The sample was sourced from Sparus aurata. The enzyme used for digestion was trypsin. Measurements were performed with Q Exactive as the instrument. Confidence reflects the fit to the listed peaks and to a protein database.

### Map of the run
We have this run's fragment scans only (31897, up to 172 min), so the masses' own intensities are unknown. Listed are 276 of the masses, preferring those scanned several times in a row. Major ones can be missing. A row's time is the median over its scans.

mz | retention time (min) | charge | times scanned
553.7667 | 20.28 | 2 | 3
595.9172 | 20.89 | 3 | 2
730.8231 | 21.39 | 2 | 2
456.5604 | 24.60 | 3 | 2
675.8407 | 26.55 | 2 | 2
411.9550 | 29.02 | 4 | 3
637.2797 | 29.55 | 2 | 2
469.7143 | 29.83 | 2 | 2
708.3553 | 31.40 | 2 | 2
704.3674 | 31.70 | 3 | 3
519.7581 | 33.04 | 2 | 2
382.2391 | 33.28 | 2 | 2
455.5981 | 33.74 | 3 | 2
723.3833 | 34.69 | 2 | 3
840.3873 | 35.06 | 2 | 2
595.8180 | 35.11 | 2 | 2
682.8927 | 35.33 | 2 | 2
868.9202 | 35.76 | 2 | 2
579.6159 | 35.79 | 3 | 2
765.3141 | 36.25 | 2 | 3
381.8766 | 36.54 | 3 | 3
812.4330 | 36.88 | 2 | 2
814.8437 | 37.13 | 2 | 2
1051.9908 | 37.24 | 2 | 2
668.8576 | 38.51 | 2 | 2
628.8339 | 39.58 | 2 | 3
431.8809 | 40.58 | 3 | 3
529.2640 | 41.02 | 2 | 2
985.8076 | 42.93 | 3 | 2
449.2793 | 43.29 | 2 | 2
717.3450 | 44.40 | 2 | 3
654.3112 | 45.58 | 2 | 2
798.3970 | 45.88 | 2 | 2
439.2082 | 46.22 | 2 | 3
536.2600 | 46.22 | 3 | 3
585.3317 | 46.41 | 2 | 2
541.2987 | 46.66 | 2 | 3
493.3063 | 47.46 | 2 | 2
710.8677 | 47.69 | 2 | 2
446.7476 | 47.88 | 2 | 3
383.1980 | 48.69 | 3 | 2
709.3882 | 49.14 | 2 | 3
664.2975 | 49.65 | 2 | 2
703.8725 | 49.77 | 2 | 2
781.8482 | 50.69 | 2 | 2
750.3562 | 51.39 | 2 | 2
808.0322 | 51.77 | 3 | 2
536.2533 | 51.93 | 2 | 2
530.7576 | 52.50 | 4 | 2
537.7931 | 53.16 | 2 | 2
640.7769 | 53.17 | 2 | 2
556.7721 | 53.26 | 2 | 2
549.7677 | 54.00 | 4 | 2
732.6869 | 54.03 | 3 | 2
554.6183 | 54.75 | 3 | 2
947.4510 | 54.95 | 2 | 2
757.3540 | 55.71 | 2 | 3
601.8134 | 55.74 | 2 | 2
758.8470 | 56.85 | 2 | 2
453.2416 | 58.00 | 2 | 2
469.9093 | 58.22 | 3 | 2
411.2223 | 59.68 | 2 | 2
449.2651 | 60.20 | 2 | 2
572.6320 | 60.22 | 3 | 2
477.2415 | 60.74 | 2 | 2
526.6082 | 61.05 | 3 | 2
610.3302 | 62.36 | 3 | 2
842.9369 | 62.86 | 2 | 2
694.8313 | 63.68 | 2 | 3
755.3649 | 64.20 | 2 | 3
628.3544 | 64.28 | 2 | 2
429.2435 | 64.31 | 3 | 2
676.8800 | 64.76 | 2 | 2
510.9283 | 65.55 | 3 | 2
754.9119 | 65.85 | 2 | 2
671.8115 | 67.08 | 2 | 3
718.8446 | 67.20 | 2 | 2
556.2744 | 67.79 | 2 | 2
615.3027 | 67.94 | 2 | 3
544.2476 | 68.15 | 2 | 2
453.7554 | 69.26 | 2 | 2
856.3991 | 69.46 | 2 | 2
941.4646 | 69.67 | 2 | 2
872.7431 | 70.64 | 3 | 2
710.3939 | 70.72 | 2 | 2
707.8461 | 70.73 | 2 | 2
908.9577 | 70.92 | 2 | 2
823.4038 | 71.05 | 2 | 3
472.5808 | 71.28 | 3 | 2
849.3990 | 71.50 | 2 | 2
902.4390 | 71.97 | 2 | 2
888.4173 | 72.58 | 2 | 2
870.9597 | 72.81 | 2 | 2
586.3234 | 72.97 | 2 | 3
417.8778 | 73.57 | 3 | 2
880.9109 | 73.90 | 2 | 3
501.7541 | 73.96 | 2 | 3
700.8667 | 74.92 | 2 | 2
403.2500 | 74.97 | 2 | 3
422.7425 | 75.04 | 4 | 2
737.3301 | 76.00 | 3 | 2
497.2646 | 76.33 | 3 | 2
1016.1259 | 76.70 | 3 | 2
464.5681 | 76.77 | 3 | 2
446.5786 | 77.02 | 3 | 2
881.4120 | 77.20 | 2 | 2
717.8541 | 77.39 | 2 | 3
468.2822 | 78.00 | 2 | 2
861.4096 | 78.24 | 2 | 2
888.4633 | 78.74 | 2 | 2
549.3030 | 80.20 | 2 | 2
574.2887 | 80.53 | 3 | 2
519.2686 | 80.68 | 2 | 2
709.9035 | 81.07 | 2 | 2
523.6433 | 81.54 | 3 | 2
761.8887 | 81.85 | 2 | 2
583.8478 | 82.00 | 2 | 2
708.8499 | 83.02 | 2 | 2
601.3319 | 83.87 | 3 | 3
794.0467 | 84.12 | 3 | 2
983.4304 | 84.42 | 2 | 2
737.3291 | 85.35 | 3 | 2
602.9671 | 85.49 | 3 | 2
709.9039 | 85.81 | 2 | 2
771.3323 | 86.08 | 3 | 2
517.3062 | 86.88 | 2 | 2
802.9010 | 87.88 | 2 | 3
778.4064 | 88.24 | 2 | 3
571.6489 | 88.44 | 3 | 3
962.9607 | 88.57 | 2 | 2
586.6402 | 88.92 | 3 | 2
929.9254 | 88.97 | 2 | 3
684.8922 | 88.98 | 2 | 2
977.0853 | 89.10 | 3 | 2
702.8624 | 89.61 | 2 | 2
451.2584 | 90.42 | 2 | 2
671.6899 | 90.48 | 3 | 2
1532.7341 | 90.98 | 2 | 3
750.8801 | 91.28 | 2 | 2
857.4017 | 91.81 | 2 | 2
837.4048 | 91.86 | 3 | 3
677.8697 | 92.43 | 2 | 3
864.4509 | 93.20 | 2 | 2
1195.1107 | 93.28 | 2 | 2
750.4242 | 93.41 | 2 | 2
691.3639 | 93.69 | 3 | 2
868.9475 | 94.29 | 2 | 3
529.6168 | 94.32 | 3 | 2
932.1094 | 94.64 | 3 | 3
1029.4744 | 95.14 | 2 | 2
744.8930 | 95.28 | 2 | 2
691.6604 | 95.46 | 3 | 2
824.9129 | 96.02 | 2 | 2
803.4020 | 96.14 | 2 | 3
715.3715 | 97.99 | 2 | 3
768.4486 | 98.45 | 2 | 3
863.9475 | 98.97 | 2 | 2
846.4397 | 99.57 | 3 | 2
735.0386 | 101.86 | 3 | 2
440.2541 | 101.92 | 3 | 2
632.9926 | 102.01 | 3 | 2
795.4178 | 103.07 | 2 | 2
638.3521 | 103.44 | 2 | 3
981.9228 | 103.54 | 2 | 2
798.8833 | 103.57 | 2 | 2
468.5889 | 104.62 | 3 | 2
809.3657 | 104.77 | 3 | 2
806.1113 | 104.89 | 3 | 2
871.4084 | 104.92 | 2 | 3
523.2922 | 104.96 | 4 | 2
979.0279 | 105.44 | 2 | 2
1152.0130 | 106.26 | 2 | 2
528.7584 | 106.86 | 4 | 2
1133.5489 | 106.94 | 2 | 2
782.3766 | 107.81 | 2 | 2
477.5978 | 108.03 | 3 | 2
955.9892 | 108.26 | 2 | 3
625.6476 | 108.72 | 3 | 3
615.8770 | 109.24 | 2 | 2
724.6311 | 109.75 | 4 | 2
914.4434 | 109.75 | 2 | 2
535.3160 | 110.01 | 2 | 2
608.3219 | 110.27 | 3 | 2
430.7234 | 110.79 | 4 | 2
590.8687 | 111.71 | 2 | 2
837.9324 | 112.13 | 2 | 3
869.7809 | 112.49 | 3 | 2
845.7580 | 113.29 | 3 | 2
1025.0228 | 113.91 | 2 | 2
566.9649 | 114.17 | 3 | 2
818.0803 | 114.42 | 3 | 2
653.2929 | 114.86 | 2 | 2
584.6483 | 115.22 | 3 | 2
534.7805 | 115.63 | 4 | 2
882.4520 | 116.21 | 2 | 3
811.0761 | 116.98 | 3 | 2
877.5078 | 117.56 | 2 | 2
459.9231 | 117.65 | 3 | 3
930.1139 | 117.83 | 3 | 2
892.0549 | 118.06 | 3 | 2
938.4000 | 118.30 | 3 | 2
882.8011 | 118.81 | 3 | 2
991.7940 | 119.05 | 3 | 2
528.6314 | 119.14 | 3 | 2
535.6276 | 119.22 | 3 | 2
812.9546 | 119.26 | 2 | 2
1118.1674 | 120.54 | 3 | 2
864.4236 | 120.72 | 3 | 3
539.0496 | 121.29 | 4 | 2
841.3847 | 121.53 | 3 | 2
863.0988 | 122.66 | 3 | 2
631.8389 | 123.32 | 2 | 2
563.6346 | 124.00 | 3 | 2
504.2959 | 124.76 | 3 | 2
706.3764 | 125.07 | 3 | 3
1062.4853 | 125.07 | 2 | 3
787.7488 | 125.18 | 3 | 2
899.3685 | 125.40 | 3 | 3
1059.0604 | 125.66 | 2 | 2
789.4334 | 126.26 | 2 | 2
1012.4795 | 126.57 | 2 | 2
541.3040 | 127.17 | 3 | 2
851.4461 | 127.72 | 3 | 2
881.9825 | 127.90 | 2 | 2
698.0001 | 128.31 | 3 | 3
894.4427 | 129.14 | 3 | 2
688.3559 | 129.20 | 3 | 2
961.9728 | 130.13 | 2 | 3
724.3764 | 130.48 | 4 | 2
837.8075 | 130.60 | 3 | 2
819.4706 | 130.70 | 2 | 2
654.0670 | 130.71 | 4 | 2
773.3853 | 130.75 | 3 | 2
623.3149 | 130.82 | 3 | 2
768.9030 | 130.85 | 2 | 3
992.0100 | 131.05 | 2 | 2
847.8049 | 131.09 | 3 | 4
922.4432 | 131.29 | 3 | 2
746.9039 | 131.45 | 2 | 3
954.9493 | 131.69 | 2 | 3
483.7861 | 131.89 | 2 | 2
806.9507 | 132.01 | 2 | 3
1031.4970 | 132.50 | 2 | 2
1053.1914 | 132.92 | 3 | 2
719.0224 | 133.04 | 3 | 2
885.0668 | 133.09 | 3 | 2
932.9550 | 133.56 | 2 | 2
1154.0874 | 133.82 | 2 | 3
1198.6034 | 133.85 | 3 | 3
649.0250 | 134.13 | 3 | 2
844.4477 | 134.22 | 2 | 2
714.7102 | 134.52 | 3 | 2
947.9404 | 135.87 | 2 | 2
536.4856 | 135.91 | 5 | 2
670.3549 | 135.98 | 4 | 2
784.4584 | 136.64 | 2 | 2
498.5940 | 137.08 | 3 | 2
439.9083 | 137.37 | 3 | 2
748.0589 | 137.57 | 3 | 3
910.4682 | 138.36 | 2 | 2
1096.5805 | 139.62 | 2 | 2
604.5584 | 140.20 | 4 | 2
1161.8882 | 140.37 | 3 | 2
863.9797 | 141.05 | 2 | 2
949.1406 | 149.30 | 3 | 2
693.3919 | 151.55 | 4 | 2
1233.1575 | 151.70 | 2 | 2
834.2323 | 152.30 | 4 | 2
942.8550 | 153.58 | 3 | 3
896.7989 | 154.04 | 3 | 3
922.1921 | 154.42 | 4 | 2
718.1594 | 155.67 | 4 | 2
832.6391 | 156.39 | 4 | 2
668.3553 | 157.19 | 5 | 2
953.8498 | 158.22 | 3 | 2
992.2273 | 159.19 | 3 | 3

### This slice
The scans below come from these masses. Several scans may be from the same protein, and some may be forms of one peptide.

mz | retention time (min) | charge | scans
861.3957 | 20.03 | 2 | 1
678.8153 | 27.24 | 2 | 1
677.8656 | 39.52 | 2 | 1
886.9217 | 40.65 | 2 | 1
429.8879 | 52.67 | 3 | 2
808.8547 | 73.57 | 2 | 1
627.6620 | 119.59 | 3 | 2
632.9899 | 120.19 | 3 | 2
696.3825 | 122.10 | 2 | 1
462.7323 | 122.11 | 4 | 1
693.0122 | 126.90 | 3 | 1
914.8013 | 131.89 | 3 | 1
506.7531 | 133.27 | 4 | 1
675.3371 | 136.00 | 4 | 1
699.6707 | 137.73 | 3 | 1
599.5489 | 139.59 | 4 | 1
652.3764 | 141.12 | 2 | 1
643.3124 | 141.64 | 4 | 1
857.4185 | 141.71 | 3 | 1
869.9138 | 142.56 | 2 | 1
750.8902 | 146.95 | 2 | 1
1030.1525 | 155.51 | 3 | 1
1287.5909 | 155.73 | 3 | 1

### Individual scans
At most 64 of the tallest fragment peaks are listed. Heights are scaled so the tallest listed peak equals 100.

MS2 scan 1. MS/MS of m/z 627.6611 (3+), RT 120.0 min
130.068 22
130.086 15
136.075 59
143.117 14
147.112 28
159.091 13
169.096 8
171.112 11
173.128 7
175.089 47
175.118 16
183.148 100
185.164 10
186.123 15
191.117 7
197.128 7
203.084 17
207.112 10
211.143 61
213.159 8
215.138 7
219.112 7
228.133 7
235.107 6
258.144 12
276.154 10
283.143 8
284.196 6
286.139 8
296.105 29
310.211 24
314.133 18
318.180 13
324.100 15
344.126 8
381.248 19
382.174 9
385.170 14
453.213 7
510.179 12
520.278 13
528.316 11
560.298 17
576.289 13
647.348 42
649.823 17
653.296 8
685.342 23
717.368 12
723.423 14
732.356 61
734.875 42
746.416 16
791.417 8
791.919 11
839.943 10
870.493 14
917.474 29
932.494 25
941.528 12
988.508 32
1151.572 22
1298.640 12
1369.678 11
Suggested sequence: MAPIVAFYAGKPDMLEK
Assignment confidence: confident, 99%
Peaks accounted for: 130.068: y2-NH3++ | 130.086: y1-NH3 | 136.075: immonium Y | 143.117: VA-CO internal | 147.112: y1 | 169.096: AP internal | 171.112: VA internal | 175.089: a2 | 183.148: PI-CO internal | 185.164: IV-CO internal | 186.123: GK internal | 191.117: AF-CO internal | 203.084: b2 | 207.112: YA-CO internal | 211.143: PI internal | 213.159: IV internal | 219.112: AF internal | 235.107: YA internal | 258.144: y2-H2O | 276.154: y2 | 284.196: IVA internal | 310.211: PIV internal | 318.180: VAF internal | 344.126: PDM internal | 381.248: APIV internal | 382.174: AFY internal | 453.213: AFYA internal | 520.278: y4 | 528.316: PIVAF internal | 560.298: y15+++ | 576.289: y10++ | 649.823: y11++ | 685.342: y12++ | 732.356: y6 | 734.875: y13++ | 791.417: y14++ | 791.919: y14++ 13C | 839.943: y15++ | 917.474: y8 | 988.508: y9 | 1151.572: y10 | 1298.640: y11 | 1369.678: y12

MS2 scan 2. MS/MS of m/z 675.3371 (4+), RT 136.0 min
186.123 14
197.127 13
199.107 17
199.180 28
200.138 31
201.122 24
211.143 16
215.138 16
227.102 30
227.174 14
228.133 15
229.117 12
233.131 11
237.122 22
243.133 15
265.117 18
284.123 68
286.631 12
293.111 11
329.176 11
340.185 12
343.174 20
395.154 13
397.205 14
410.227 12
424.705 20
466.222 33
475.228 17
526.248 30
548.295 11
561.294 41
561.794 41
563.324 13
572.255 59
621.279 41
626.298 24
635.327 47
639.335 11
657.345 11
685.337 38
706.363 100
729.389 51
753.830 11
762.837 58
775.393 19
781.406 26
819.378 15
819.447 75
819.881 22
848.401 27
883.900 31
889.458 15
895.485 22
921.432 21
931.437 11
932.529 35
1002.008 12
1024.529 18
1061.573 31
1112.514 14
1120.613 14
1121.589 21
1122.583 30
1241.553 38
Suggested sequence: YRDHLYTYEPADIEILASNMRK
Assignment confidence: confident, 99%
Peaks accounted for: 199.107: EP-CO internal | 199.180: IL-CO internal | 215.138: IE-CO internal | 227.102: EP internal | 227.174: IL internal | 229.117: b5+++ | 237.122: YT-CO internal | 243.133: IE internal | 265.117: YT internal | 284.123: PAD internal | 286.631: b4++ | 293.111: YE internal | 343.174: b5++ | 397.205: PADI internal | 410.227: y7++ | 424.705: b6++ | 466.222: b7-H2O++ | 475.228: b7++ | 526.248: PADIE internal | 548.295: y4 | 572.255: b4 | 621.279: b9++ | 635.327: y5 | 639.335: PADIEI internal | 657.345: a5 | 685.337: b5 | 706.363: y6 | 729.389: y13++ | 753.830: b12-H2O++ | 762.837: b12++ | 819.378: b13++ | 819.447: y7 | 819.881: b13++ 13C | 848.401: b6 | 883.900: b14++ | 931.437: b7-H2O | 932.529: y8 | 1061.573: y9 | 1112.514: b8 | 1241.553: b9

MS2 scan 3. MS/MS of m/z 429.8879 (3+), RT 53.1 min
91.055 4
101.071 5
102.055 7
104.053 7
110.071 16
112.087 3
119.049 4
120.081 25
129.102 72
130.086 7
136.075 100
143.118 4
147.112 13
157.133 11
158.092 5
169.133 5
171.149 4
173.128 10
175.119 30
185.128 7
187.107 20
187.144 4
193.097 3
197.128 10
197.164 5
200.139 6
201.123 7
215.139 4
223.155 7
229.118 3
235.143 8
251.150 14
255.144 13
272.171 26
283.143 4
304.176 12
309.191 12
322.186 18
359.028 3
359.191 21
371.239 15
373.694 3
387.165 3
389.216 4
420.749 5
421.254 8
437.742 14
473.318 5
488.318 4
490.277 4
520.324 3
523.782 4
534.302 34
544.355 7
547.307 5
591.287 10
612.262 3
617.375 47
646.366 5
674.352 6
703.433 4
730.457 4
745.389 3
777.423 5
Suggested sequence: HLAPDGYYVPR
Assignment confidence: confident, 99%
Peaks accounted for: 110.071: immonium H | 112.087: immonium R-NH3 | 136.075: immonium Y | 157.133: LA-CO internal | 158.092: y1-NH3 | 169.133: VP-CO internal | 175.119: y1 | 185.128: LA internal | 197.128: VP internal | 223.155: a2 | 251.150: b2 | 255.144: y2-NH3 | 272.171: y2 | 304.176: b3-H2O | 322.186: b3 | 371.239: y3 | 534.302: y4 | 591.287: b6

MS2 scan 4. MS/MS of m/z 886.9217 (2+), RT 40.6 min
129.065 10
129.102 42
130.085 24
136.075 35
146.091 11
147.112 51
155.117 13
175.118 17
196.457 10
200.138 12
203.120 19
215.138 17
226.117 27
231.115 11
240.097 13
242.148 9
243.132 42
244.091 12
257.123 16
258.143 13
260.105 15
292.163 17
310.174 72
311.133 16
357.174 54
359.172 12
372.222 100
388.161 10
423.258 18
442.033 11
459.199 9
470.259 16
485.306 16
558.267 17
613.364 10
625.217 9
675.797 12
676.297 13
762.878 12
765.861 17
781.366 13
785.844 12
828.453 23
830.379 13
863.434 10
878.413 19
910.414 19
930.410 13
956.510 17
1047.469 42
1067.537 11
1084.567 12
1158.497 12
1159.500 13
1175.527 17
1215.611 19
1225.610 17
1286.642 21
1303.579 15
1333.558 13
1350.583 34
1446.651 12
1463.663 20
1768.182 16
Suggested sequence: IENLQQHENEDIYK
Assignment confidence: fairly confident, 90%
Peaks accounted for: 129.102: y1-H2O | 130.085: y1-NH3 | 136.075: immonium Y | 147.112: y1 | 215.138: a2 | 242.148: LQ internal | 243.132: b2 | 244.091: EN internal | 257.123: QQ internal | 292.163: y2-H2O | 310.174: y2 | 357.174: b3 | 423.258: y3 | 470.259: b4 | 675.797: b11++ | 676.297: b11++ 13C | 765.861: y12++ | 781.366: y6 | 830.379: y13++ | 863.434: b7 | 878.413: prec-NH3++ | 910.414: y7 | 1047.469: y8 | 1158.497: y9-NH3 | 1159.500: y9-NH3 13C | 1175.527: y9 | 1303.579: y10 | 1333.558: b11-NH3 | 1350.583: b11 | 1446.651: b12-NH3 | 1463.663: b12

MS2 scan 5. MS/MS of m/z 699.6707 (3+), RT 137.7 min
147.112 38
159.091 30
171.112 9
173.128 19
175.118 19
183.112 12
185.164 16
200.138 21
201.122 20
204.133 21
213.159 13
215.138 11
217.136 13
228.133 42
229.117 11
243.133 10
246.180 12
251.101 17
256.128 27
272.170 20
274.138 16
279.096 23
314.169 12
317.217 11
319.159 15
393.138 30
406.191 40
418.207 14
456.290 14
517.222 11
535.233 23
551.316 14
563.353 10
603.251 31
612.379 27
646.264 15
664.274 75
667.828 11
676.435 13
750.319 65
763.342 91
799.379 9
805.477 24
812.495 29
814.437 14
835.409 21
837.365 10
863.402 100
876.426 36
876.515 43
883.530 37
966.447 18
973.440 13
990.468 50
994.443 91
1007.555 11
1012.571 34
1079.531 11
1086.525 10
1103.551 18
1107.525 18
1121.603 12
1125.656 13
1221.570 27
Suggested sequence: MAREDFIMLNLVEESGDK
Assignment confidence: confident, 99%
Peaks accounted for: 147.112: y1 | 185.164: LV-CO internal | 200.138: LN-CO internal | 201.122: VE-CO internal | 213.159: LV internal | 228.133: LN internal | 229.117: VE internal | 319.159: y3 | 406.191: y4 | 517.222: y5-H2O | 535.233: y5 | 603.251: b5 | 646.264: y6-H2O | 664.274: y6 | 667.828: b11++ | 750.319: b6 | 763.342: y7 | 835.409: a7 | 863.402: b7 | 876.426: y8 | 966.447: a8 | 973.440: y9-NH3 | 990.468: y9 | 994.443: b8 | 1079.531: a9 | 1086.525: y10-NH3 | 1103.551: y10 | 1107.525: b9 | 1221.570: b10
Another precursor seems to contribute: SSVLEALSGVALPR [z=2] - 175.118: y1 | 272.170: y2 | 274.138: b3 | 456.290: y4 | 612.379: y6 | 812.495: y8 | 883.530: y9 | 1012.571: y10 | 1125.656: y11

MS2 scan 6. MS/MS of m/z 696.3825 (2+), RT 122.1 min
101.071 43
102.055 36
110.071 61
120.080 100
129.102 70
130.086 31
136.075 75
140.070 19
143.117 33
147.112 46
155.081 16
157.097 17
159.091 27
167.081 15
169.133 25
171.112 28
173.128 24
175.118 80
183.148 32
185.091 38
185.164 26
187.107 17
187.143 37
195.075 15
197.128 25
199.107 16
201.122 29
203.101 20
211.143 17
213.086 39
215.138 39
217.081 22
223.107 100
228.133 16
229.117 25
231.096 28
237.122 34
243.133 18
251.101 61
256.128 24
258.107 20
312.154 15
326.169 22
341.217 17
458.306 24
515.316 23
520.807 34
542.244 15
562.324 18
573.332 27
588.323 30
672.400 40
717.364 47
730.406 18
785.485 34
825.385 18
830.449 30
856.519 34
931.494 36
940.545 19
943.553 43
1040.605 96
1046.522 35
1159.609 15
Suggested sequence: SYTPSALVDLVAR
Assignment confidence: confident, 99%
Peaks accounted for: 136.075: immonium Y | 175.118: y1 | 223.107: a2 | 251.101: b2 | 256.128: PSA internal | 458.306: y4 | 520.807: y10++ | 562.324: y11-H2O++ | 573.332: y5 | 672.400: y6 | 785.485: y7 | 856.519: y8 | 943.553: y9 | 1040.605: y10

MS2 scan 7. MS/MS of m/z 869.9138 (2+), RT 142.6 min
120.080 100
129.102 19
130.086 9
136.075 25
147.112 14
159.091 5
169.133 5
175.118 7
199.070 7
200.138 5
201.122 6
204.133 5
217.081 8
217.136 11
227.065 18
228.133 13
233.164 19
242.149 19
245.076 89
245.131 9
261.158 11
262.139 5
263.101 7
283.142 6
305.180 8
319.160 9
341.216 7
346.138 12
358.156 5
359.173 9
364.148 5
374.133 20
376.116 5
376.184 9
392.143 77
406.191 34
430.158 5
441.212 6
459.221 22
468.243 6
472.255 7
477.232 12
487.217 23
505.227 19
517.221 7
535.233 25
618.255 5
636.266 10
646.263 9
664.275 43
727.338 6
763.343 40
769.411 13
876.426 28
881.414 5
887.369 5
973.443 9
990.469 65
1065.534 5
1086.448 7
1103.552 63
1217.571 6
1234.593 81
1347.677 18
Compared with scan 5, this peptide measures about 358.18 Da lighter. The peaks in common include that scan's y3, y4, y5, y6, y7, y8, y9 and y10. Moved by the same mass: that scan's b5 to 245.076 (b2 here), b6 to 392.143 (b3 here), b7 to 505.227 (b4 here), b8 to 636.266 (b5 here).
Suggested sequence: EDFIMLNLVEESGDK
Assignment confidence: confident, 99%
Peaks accounted for: 120.080: immonium F | 129.102: y1-H2O | 130.086: y1-NH3 | 147.112: y1 | 200.138: LN-CO internal | 217.081: a2 | 217.136: IM-CO internal | 227.065: b2-H2O | 228.133: LN internal | 233.164: FI-CO internal | 245.076: b2 | 245.131: IM internal | 261.158: FI internal | 262.139: y2 | 263.101: DF internal | 319.160: y3 | 341.216: LNL internal | 359.173: MLN internal | 364.148: a3 | 374.133: b3-H2O | 376.184: DFI internal | 392.143: b3 | 406.191: y4 | 472.255: IMLN internal | 477.232: a4 | 487.217: b4-H2O | 505.227: b4 | 517.221: y5-H2O | 535.233: y5 | 618.255: b5-H2O | 636.266: b5 | 646.263: y6-H2O | 664.275: y6 | 763.343: y7 | 876.426: y8 | 973.443: y9-NH3 | 990.469: y9 | 1103.552: y10 | 1217.571: y11-NH3 | 1234.593: y11 | 1347.677: y12

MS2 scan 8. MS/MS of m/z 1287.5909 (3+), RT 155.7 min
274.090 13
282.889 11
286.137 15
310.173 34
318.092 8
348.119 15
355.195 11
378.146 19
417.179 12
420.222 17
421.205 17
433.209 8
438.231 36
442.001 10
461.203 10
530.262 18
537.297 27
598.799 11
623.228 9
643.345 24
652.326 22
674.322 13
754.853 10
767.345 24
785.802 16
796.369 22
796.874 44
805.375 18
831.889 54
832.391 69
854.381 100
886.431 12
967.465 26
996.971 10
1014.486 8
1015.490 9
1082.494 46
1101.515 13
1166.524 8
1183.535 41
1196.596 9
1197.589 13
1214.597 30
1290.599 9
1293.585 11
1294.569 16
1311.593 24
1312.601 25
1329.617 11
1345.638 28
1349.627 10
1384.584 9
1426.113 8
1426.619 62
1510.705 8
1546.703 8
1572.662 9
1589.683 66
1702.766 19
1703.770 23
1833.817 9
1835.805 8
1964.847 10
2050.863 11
Suggested sequence: GGM[Oxidation]GNGLELM[Oxidation]LDIQQDEYLPVWGETDETSFEAGVK
Assignment confidence: tentative, 45%
Peaks accounted for: 967.465: y9 | 1014.486: y18++ | 1082.494: y10 | 1166.524: y11-NH3 | 1183.535: y11 | 1294.569: y12-H2O | 1312.601: y12 | 1833.817: b17

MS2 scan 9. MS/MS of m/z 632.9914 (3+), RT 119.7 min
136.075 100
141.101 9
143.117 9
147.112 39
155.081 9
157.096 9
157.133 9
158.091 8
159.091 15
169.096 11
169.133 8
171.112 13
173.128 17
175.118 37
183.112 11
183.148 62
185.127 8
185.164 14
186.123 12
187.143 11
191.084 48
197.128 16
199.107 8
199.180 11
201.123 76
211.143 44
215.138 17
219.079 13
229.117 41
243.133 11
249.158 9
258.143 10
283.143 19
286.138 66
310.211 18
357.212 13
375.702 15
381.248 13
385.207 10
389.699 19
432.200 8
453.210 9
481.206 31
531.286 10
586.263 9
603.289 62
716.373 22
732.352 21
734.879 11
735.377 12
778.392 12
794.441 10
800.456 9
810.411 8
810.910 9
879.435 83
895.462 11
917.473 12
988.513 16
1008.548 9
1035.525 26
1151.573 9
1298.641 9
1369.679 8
Against scan 1, this peptide measures about 15.99 Da heavier. Shared peaks include scan 1's y1, y6, y8, y9, y10, y11, y12 and y13++. Moved by the same mass: scan 1's b2 to 219.079.
Suggested sequence: M[Oxidation]APIVAFYAGKPDMLEK
Assignment confidence: confident, 99%
Peaks accounted for: 136.075: immonium Y | 147.112: y1 | 155.081: b2-CH4SO | 191.084: a2 | 219.079: b2 | 258.143: y2-H2O | 310.211: PIV internal | 381.248: APIV internal | 453.210: AFYA internal | 732.352: y6 | 734.879: y13++ | 735.377: y13++ 13C | 917.473: y8 | 988.513: y9 | 1151.573: y10 | 1298.641: y11 | 1369.679: y12

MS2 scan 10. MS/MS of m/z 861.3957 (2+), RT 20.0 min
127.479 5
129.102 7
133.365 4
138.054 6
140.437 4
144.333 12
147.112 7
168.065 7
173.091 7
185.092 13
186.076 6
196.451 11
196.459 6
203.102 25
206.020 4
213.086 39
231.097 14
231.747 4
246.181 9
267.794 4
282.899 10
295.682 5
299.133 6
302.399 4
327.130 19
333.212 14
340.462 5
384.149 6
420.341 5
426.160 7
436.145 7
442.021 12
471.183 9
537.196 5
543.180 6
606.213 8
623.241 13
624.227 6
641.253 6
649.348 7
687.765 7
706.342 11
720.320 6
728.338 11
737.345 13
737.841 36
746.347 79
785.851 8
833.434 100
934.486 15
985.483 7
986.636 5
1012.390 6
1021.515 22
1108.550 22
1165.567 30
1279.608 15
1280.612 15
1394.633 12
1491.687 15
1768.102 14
Suggested sequence: TEPDNGSSTPSSTGASVK
Assignment confidence: confident, 99%
Peaks accounted for: 129.102: y1-H2O | 147.112: y1 | 185.092: PS internal | 203.102: a2 | 213.086: b2-H2O | 231.097: b2 | 246.181: y2 | 327.130: PDN internal | 333.212: y3 | 384.149: PDNG internal | 471.183: PDNGS internal | 649.348: y7 | 737.345: y16-H2O++ | 737.841: y16-NH3++ | 746.347: y16++ | 833.434: y9 | 934.486: y10 | 1021.515: y11 | 1108.550: y12 | 1165.567: y13 | 1279.608: y14 | 1280.612: y14 13C | 1394.633: y15 | 1491.687: y16

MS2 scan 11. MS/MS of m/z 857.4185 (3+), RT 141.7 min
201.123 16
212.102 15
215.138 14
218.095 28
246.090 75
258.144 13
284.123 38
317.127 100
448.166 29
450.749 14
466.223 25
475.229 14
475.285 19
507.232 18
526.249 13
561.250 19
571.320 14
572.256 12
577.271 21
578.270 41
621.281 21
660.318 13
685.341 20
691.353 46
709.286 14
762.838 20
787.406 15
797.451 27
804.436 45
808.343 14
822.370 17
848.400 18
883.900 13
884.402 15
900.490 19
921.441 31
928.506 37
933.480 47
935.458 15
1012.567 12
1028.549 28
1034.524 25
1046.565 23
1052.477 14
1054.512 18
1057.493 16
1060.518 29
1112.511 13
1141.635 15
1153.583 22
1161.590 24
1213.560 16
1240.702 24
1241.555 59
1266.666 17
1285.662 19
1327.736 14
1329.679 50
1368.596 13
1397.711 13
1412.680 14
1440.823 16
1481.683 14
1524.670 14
Relative to scan 2, the neutral mass is about 128.09 Da lighter. Recurring here: scan 2's b5, b6, b7++, b8, b9, b9++, b12++ and b14++. Shifted by that mass: that scan's y5 to 507.232 (y4 here), y6 to 578.270 (y5 here), y7 to 691.353 (y6 here), y8 to 804.436 (y7 here), y9 to 933.480 (y8 here).
Suggested sequence: YRDHLYTYEPADIEILASNMR
Assignment confidence: confident, 99%
Peaks accounted for: 284.123: PAD internal | 466.223: b7-H2O++ | 475.229: b7++ | 507.232: y4 | 526.249: PADIE internal | 572.256: b4 | 578.270: y5 | 621.281: b9++ | 685.341: b5 | 691.353: y6 | 762.838: b12++ | 787.406: y7-NH3 | 804.436: y7 | 848.400: b6 | 883.900: b14++ | 884.402: b14++ 13C | 933.480: y8 | 1028.549: y9-H2O | 1046.565: y9 | 1112.511: b8 | 1161.590: y10 | 1213.560: a9 | 1241.555: b9 | 1329.679: y12 | 1524.670: b12

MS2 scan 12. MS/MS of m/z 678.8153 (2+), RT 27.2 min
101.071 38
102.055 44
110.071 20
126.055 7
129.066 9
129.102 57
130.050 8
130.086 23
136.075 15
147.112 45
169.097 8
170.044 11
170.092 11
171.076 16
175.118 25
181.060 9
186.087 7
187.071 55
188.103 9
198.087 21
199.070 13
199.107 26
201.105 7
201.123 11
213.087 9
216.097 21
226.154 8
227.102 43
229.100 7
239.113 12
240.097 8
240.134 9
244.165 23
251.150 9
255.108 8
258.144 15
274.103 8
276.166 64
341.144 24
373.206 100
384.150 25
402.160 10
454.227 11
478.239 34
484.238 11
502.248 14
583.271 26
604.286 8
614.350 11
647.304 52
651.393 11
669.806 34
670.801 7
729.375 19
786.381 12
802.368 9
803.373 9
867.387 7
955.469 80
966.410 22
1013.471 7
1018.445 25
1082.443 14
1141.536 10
Suggested sequence: QSGEPENLEPEK
Assignment confidence: confident, 99%
Peaks accounted for: 101.071: a1 | 102.055: immonium E | 129.102: y1-H2O | 130.086: y1-NH3 | 147.112: y1 | 187.071: GE internal | 188.103: a2 | 198.087: b2-H2O | 199.070: b2-NH3 | 199.107: EP-CO internal | 216.097: b2 | 227.102: EP internal | 255.108: b3-H2O | 258.144: y2-H2O | 274.103: SGE internal | 341.144: PEN internal | 373.206: y3 | 384.150: b4-H2O | 402.160: b4 | 454.227: PENL internal | 478.239: y8++ | 484.238: y4-H2O | 502.248: y4 | 583.271: PENLE internal | 669.806: prec-H2O++ | 729.375: y6 | 955.469: y8 | 966.410: b9-H2O | 1141.536: y10

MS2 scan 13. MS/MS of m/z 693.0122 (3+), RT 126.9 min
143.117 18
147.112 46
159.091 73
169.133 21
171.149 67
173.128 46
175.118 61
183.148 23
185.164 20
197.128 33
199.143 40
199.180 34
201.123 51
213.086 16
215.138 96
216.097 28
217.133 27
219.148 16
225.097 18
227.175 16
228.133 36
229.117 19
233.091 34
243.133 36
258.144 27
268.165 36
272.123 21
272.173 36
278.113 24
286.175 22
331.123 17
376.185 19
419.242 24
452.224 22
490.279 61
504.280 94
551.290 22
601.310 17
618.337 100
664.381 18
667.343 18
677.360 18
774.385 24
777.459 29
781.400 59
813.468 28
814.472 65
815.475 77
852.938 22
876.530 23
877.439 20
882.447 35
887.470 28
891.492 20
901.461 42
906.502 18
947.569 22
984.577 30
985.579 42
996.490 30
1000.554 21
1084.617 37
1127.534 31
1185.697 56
Suggested sequence: ELLVSHDTWNTYQAMLR
Assignment confidence: confident, 99%
Peaks accounted for: 159.091: immonium W | 175.118: y1 | 215.138: a2 | 243.133: b2 | 419.242: y3 | 490.279: y4 | 601.310: y5-NH3 | 618.337: y5 | 781.400: y6 | 877.439: b8-H2O | 882.447: y7 | 996.490: y8

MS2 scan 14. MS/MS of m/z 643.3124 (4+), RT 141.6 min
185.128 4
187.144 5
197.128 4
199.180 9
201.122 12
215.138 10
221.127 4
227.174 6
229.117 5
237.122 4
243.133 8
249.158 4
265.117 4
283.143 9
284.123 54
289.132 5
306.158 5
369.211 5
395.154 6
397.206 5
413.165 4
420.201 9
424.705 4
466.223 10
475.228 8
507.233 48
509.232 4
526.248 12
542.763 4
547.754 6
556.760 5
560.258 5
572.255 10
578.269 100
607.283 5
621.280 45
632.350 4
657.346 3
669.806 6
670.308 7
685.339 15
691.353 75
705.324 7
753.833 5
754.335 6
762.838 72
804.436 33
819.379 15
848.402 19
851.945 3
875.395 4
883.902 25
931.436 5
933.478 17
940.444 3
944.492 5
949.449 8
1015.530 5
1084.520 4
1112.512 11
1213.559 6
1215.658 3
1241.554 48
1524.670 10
Same neutral mass as scan 11, at another charge and at about the same time. Recurring here: scan 11's b12, b12++, b14++, y4, y5, y6, y7 and y8.
Suggested sequence: YRDHLYTYEPADIEILASNMR
Assignment confidence: confident, 99%
Peaks accounted for: 185.128: LA internal | 199.180: IL-CO internal | 215.138: IE-CO internal | 227.174: IL internal | 229.117: b5+++ | 237.122: YT-CO internal | 243.133: IE internal | 265.117: YT internal | 284.123: PAD internal | 289.132: y2-NH3 | 306.158: y2 | 397.206: PADI internal | 413.165: EPAD internal | 420.201: y3 | 424.705: b6++ | 466.223: b7-H2O++ | 475.228: b7++ | 507.233: y4 | 526.248: PADIE internal | 547.754: b8-H2O++ | 556.760: b8++ | 560.258: y5-H2O | 572.255: b4 | 578.269: y5 | 621.280: b9++ | 657.346: a5 | 669.806: b10++ | 670.308: b10++ 13C | 685.339: b5 | 691.353: y6 | 705.324: b11++ | 753.833: b12-H2O++ | 754.335: b12-H2O++ 13C | 762.838: b12++ | 804.436: y7 | 819.379: b13++ | 848.402: b6 | 875.395: b14-NH3++ | 883.902: b14++ | 931.436: b7-H2O | 933.478: y8 | 940.444: b15++ | 949.449: b7 | 1084.520: a8 | 1112.512: b8 | 1213.559: a9 | 1241.554: b9 | 1524.670: b12

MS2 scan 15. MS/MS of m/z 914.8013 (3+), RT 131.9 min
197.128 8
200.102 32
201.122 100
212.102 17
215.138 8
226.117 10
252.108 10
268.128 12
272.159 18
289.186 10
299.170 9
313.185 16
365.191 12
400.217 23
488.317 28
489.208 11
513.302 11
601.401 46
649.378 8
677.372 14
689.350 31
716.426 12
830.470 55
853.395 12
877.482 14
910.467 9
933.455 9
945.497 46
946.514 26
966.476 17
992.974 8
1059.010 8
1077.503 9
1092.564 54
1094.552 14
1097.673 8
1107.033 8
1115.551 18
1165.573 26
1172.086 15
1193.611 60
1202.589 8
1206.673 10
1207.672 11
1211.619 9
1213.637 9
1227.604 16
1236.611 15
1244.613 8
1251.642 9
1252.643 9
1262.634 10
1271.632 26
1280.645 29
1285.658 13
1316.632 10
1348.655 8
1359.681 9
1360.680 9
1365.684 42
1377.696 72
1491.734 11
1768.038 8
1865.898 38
Suggested sequence: TVAQIINHPNYNPSTFDNDISLLR
Assignment confidence: confident, 99%
Peaks accounted for: 200.102: AQ internal | 201.122: b2 | 212.102: PN internal | 252.108: NH internal | 272.159: b3 | 299.170: VAQ internal | 313.185: AQI internal | 365.191: INH internal | 400.217: b4 | 488.317: y4 | 489.208: PNYN internal | 513.302: b5 | 601.401: y5 | 689.350: y12++ | 716.426: y6 | 830.470: y7 | 877.482: b8 | 933.455: y16++ | 945.497: y8 | 992.974: y17-H2O++ | 1059.010: y18++ | 1092.564: y9 | 1107.033: y19-NH3++ | 1115.551: y19++ | 1172.086: y20++ | 1193.611: y10 | 1227.604: y21-NH3++ | 1251.642: b11 | 1252.643: b11 13C | 1262.634: y11-H2O | 1271.632: y22++ | 1280.645: y11 | 1348.655: b12-NH3 | 1359.681: y12-H2O | 1360.680: y12-NH3 | 1365.684: b12 | 1377.696: y12 | 1491.734: y13 | 1865.898: y16

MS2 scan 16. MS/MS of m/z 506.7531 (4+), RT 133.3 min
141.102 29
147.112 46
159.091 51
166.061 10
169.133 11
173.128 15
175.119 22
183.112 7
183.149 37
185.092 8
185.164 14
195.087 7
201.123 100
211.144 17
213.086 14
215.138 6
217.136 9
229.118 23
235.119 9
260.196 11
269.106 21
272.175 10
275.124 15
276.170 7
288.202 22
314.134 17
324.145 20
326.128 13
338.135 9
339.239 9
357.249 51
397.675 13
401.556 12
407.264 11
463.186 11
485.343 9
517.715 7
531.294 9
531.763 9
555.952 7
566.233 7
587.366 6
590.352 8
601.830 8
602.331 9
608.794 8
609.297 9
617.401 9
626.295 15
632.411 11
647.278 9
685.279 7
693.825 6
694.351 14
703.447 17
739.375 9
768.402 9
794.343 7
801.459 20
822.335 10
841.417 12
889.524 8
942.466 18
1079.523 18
Suggested sequence: DLMHMGHPDTWAFKPIK
Assignment confidence: confident, 99%
Peaks accounted for: 147.112: y1 | 159.091: immonium W | 201.123: a2 | 229.118: b2 | 260.196: y2 | 314.134: PDT internal | 326.128: HMG internal | 339.239: y3-H2O | 357.249: y3 | 401.556: y10+++ | 463.186: HMGH internal | 485.343: y4 | 517.715: b9++ | 601.830: y10++ | 602.331: y10++ 13C | 632.411: y5 | 685.279: b6 | 703.447: y6 | 794.343: a7 | 822.335: b7 | 889.524: y7

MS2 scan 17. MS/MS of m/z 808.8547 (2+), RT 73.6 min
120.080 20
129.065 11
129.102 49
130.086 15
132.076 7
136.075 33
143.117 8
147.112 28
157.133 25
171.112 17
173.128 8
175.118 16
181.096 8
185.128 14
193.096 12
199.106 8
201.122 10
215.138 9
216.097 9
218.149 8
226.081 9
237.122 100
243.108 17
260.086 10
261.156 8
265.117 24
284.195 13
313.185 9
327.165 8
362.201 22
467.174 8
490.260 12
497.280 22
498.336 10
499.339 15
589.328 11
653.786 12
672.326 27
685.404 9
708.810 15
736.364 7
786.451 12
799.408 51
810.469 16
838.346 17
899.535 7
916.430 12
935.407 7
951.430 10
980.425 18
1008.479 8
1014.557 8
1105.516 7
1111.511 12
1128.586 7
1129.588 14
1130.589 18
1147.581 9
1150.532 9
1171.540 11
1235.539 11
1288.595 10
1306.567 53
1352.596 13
Suggested sequence: TYSDGLDEM[Oxidation]VQSQK
Assignment confidence: confident, 99%
Peaks accounted for: 129.102: y1-H2O | 130.086: y1-NH3 | 136.075: immonium Y | 147.112: y1 | 237.122: a2 | 260.086: SDG internal | 265.117: b2 | 362.201: y3 | 467.174: b4 | 490.260: y4 | 589.328: y5 | 736.364: y6 | 916.430: y8-CH4SO | 980.425: y8 | 1150.532: y10 | 1288.595: y12-CH4SO | 1352.596: y12

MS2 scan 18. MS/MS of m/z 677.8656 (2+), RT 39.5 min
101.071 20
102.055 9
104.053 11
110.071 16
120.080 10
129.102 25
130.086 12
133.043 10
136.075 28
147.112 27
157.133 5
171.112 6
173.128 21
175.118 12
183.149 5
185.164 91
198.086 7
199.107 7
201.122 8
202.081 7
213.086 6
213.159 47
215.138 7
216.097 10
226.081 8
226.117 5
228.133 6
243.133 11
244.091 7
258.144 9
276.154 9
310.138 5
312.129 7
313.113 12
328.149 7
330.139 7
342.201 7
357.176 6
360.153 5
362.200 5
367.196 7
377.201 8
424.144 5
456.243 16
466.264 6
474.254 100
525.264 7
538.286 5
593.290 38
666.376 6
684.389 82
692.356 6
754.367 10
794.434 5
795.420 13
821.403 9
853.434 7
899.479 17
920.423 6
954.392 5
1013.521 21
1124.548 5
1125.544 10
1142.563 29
Suggested sequence: VLENSQPLPTEK
Assignment confidence: confident, 99%
Peaks accounted for: 101.071: immonium Q | 102.055: immonium E | 129.102: y1-H2O | 130.086: y1-NH3 | 147.112: y1 | 171.112: PT-CO internal | 185.164: a2 | 198.086: SQ-H2O internal | 199.107: PT internal | 202.081: NS internal | 213.159: b2 | 215.138: LE-CO internal | 216.097: SQ internal | 226.081: EN-H2O internal | 226.117: QP internal | 243.133: LE internal | 244.091: EN internal | 258.144: y2-H2O | 276.154: y2 | 310.138: PTE-H2O internal | 312.129: NSQ-H2O internal | 328.149: PTE internal | 330.139: NSQ internal | 342.201: b3 | 357.176: LEN internal | 377.201: y3 | 456.243: b4 | 474.254: y4 | 525.264: b5-H2O | 538.286: PLPTE internal | 666.376: y6-H2O | 684.389: y6 | 794.434: y7-H2O | 795.420: y7-NH3 | 899.479: y8 | 1013.521: y9 | 1124.548: y10-H2O | 1125.544: y10-NH3 | 1142.563: y10

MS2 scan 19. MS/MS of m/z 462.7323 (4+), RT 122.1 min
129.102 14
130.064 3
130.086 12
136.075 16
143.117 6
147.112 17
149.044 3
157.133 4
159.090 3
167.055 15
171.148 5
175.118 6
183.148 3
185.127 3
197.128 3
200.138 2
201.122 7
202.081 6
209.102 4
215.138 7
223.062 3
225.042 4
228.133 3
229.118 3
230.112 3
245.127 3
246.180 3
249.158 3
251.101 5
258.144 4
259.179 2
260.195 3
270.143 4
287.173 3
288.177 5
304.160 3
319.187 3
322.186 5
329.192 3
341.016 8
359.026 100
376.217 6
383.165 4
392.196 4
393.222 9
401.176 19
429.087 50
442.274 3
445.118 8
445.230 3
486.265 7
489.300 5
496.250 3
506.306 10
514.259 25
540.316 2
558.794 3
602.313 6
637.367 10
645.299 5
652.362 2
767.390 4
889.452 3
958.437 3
Suggested sequence: ERDLMSNLDHPFFVK
Assignment confidence: confident, 99%
Peaks accounted for: 129.102: y1-H2O | 130.086: y1-NH3 | 147.112: y1 | 197.128: y3++ | 246.180: y2 | 319.187: y5++ | 376.217: y3-NH3 | 383.165: b3-H2O | 392.196: PFF internal | 401.176: b3 | 445.230: y7++ | 486.265: a4 | 496.250: b4-H2O | 514.259: b4 | 540.316: y4 | 558.794: y9++ | 602.313: y10++ | 637.367: y5 | 645.299: b5 | 889.452: y7

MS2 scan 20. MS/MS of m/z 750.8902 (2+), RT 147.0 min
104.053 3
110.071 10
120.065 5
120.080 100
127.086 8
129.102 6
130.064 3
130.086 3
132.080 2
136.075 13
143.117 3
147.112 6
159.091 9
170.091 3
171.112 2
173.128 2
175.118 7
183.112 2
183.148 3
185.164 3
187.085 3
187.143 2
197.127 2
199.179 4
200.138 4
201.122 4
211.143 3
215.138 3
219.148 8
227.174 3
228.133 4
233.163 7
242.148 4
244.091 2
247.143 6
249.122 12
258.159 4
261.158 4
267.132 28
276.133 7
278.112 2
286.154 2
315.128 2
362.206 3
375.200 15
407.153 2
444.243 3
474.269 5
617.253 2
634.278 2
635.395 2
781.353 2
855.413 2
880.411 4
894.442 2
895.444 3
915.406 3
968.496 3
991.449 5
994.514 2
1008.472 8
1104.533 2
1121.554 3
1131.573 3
Suggested sequence: VFQVYNEAGLIFT
Assignment confidence: confident, 99%
Peaks accounted for: 120.065: y1 | 120.080: immonium F | 136.075: immonium Y | 143.117: GL-CO internal | 171.112: GL internal | 199.179: LI-CO internal | 200.138: QV-CO internal | 219.148: a2 | 227.174: LI internal | 228.133: QV internal | 233.163: IF-CO internal | 242.148: AGL internal | 244.091: NE internal | 247.143: b2 | 249.122: y2-H2O | 261.158: IF internal | 267.132: y2 | 276.133: FQ internal | 278.112: YN internal | 315.128: NEA internal | 362.206: y3-H2O | 375.200: b3 | 407.153: YNE internal | 474.269: b4 | 880.411: b7 | 991.449: b9-NH3 | 1008.472: b9 | 1104.533: b10-NH3 | 1121.554: b10

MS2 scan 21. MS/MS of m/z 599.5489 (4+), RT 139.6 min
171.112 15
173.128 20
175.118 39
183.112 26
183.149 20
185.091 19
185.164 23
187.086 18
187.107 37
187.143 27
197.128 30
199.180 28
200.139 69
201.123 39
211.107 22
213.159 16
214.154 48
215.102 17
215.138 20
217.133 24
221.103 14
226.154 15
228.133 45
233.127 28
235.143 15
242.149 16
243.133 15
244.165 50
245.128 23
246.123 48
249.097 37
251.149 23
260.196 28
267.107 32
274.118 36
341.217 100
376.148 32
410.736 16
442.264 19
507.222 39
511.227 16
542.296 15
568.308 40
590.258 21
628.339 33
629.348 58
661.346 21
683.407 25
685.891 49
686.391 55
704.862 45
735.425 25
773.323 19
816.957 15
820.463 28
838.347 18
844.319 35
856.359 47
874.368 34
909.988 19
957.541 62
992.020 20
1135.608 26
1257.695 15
Suggested sequence: EHPFFDTISWSDLHIQTPPK
Assignment confidence: confident, 99%
Peaks accounted for: 171.112: y3++ | 226.154: y2-H2O | 244.165: y2 | 249.097: b2-H2O | 267.107: b2 | 341.217: y3 | 410.736: y7++ | 442.264: y4 | 507.222: PFFD internal | 511.227: b4 | 568.308: y10++ | 661.346: y11++ | 683.407: y6 | 704.862: y12++ | 773.323: b6 | 820.463: y7 | 856.359: b7-H2O | 874.368: b7 | 1135.608: y10

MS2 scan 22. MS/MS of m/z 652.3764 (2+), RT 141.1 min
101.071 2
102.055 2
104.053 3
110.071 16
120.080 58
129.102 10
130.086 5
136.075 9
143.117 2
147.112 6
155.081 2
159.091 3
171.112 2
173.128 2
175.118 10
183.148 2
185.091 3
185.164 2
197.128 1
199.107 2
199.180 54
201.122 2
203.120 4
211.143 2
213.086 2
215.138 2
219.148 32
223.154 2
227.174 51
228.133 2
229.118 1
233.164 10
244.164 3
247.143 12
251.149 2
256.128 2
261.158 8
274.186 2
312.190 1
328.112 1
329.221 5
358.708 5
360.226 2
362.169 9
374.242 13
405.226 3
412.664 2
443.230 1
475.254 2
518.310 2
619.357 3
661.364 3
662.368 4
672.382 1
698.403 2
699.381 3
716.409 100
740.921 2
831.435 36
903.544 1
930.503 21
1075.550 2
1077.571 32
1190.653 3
Suggested sequence: ILFVDPTLMVR
Assignment confidence: confident, 99%
Peaks accounted for: 104.053: immonium M | 120.080: immonium F | 171.112: PT-CO internal | 175.118: y1 | 185.091: DP-CO internal | 197.128: TL-H2O internal | 199.107: PT internal | 199.180: a2 | 213.086: DP internal | 215.138: TL internal | 219.148: FV-CO internal | 227.174: b2 | 233.164: LF-CO internal | 247.143: FV internal | 261.158: LF internal | 274.186: y2 | 312.190: PTL internal | 358.708: y6++ | 360.226: LFV internal | 362.169: FVD internal | 374.242: b3 | 405.226: y3 | 443.230: PTLM internal | 475.254: LFVD internal | 518.310: y4 | 619.357: y5 | 698.403: y6-H2O | 699.381: y6-NH3 | 716.409: y6 | 831.435: y7 | 930.503: y8 | 1077.571: y9 | 1190.653: y10

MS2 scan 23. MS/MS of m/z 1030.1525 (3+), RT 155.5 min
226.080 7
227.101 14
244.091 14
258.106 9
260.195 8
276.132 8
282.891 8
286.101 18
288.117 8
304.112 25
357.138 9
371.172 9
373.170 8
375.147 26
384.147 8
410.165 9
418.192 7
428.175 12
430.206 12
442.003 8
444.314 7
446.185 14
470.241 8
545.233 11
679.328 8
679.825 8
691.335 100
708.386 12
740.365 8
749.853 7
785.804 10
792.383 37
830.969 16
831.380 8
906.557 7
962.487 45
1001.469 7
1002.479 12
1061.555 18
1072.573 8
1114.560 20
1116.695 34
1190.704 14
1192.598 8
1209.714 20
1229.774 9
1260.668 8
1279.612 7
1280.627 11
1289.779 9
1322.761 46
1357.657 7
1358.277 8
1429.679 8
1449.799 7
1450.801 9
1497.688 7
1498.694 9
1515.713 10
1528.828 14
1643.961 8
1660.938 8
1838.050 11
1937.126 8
Suggested sequence: GVFHGIENFINEASYMSMVGLTPGFQDK
Assignment confidence: fairly confident, 90%
Peaks accounted for: 288.117: EAS internal | 373.170: y3-NH3 | 430.206: PGFQ internal | 545.233: PGFQD internal | 679.328: b12++ | 679.825: b12++ 13C | 691.335: y6 | 740.365: b7 | 749.853: b14-NH3++ | 792.383: y7 | 831.380: b15-NH3++ | 962.487: y9 | 1001.469: b9 | 1061.555: y10 | 1114.560: b10 | 1192.598: y11 | 1279.612: y12 | 1280.627: y12 13C | 1357.657: b12 | 1497.688: b14-H2O | 1498.694: b14-NH3 | 1515.713: b14
Another precursor seems to contribute: STDAAPEPASILVGHAETLLPLLSLLGLYK [z=3] - 304.112: b3 | 375.147: b4 | 446.185: b5 | 906.557: y8 | 1116.695: y10 | 1229.774: y11 | 1937.126: y18

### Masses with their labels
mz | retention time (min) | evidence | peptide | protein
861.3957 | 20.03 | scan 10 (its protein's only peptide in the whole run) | TEPDNGSSTPSSTGASVK | RNF20 (rests on one peptide)
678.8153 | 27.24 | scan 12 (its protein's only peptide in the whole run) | QSGEPENLEPEK | NUDT15 (rests on one peptide)
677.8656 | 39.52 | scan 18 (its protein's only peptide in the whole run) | VLENSQPLPTEK | METTL2B (rests on one peptide)
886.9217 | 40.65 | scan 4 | IENLQQHENEDIYK | KPNA3
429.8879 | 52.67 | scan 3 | HLAPDGYYVPR | agr1
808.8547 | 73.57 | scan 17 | TYSDGLDEM[Oxidation]VQSQK | agr1
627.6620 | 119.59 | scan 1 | MAPIVAFYAGKPDMLEK | selenoj
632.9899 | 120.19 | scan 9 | M[Oxidation]APIVAFYAGKPDMLEK | selenoj
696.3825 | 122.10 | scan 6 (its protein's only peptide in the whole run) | SYTPSALVDLVAR | ELP3 (rests on one peptide)
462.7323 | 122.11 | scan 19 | ERDLMSNLDHPFFVK | PDPK1
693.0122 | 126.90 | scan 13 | ELLVSHDTWNTYQAMLR | RBM19
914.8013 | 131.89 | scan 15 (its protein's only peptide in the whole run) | TVAQIINHPNYNPSTFDNDISLLR | Zgc:100868 (A0A671XJB2) (rests on one peptide)
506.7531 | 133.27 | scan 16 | DLMHMGHPDTWAFKPIK | RBM19
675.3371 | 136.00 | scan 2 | YRDHLYTYEPADIEILASNMRK | agr1
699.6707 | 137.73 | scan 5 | MAREDFIMLNLVEESGDK | agr1
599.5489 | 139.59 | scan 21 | EHPFFDTISWSDLHIQTPPK | PDPK1
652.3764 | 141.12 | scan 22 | ILFVDPTLMVR | agr1
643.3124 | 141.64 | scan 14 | YRDHLYTYEPADIEILASNMR | agr1
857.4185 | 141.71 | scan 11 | YRDHLYTYEPADIEILASNMR | agr1
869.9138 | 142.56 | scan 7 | EDFIMLNLVEESGDK | agr1
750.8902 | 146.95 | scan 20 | VFQVYNEAGLIFT | a variant or close relative of GLUD2
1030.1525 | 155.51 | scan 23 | GVFHGIENFINEASYMSMVGLTPGFQDK | GLUD2
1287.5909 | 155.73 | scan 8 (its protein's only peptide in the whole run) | GGM[Oxidation]GNGLELM[Oxidation]LDIQQDEYLPVWGETDETSFEAGVK (only a guess) | ASIC1, if the peptide is right (rests on one peptide)

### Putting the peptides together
- Scans 2, 3, 5, 7, 11, 14, 17 and 22: 7 peptides of Anterior gradient 1 (agr1, A0A671VTW1). These scans cover residues 46-59, 89-128 and 135-156 of its 165 residues.
- Scans 13 and 16: 2 peptides of Phospholipase B-like (RBM19, A0A671YDS0). These scans cover residues 243-259 and 556-572 of its 577 residues.
- Scans 19 and 21: 2 peptides of 3-phosphoinositide-dependent protein kinase 1 (PDPK1, A0A671WI23). These scans cover residues 164-178 and 372-391 of its 589 residues.
- Scans 20 and 23: 2 peptides of glutamate dehydrogenase [NAD(P)(+)] (GLUD2, A0A671YX47) or of its close relatives.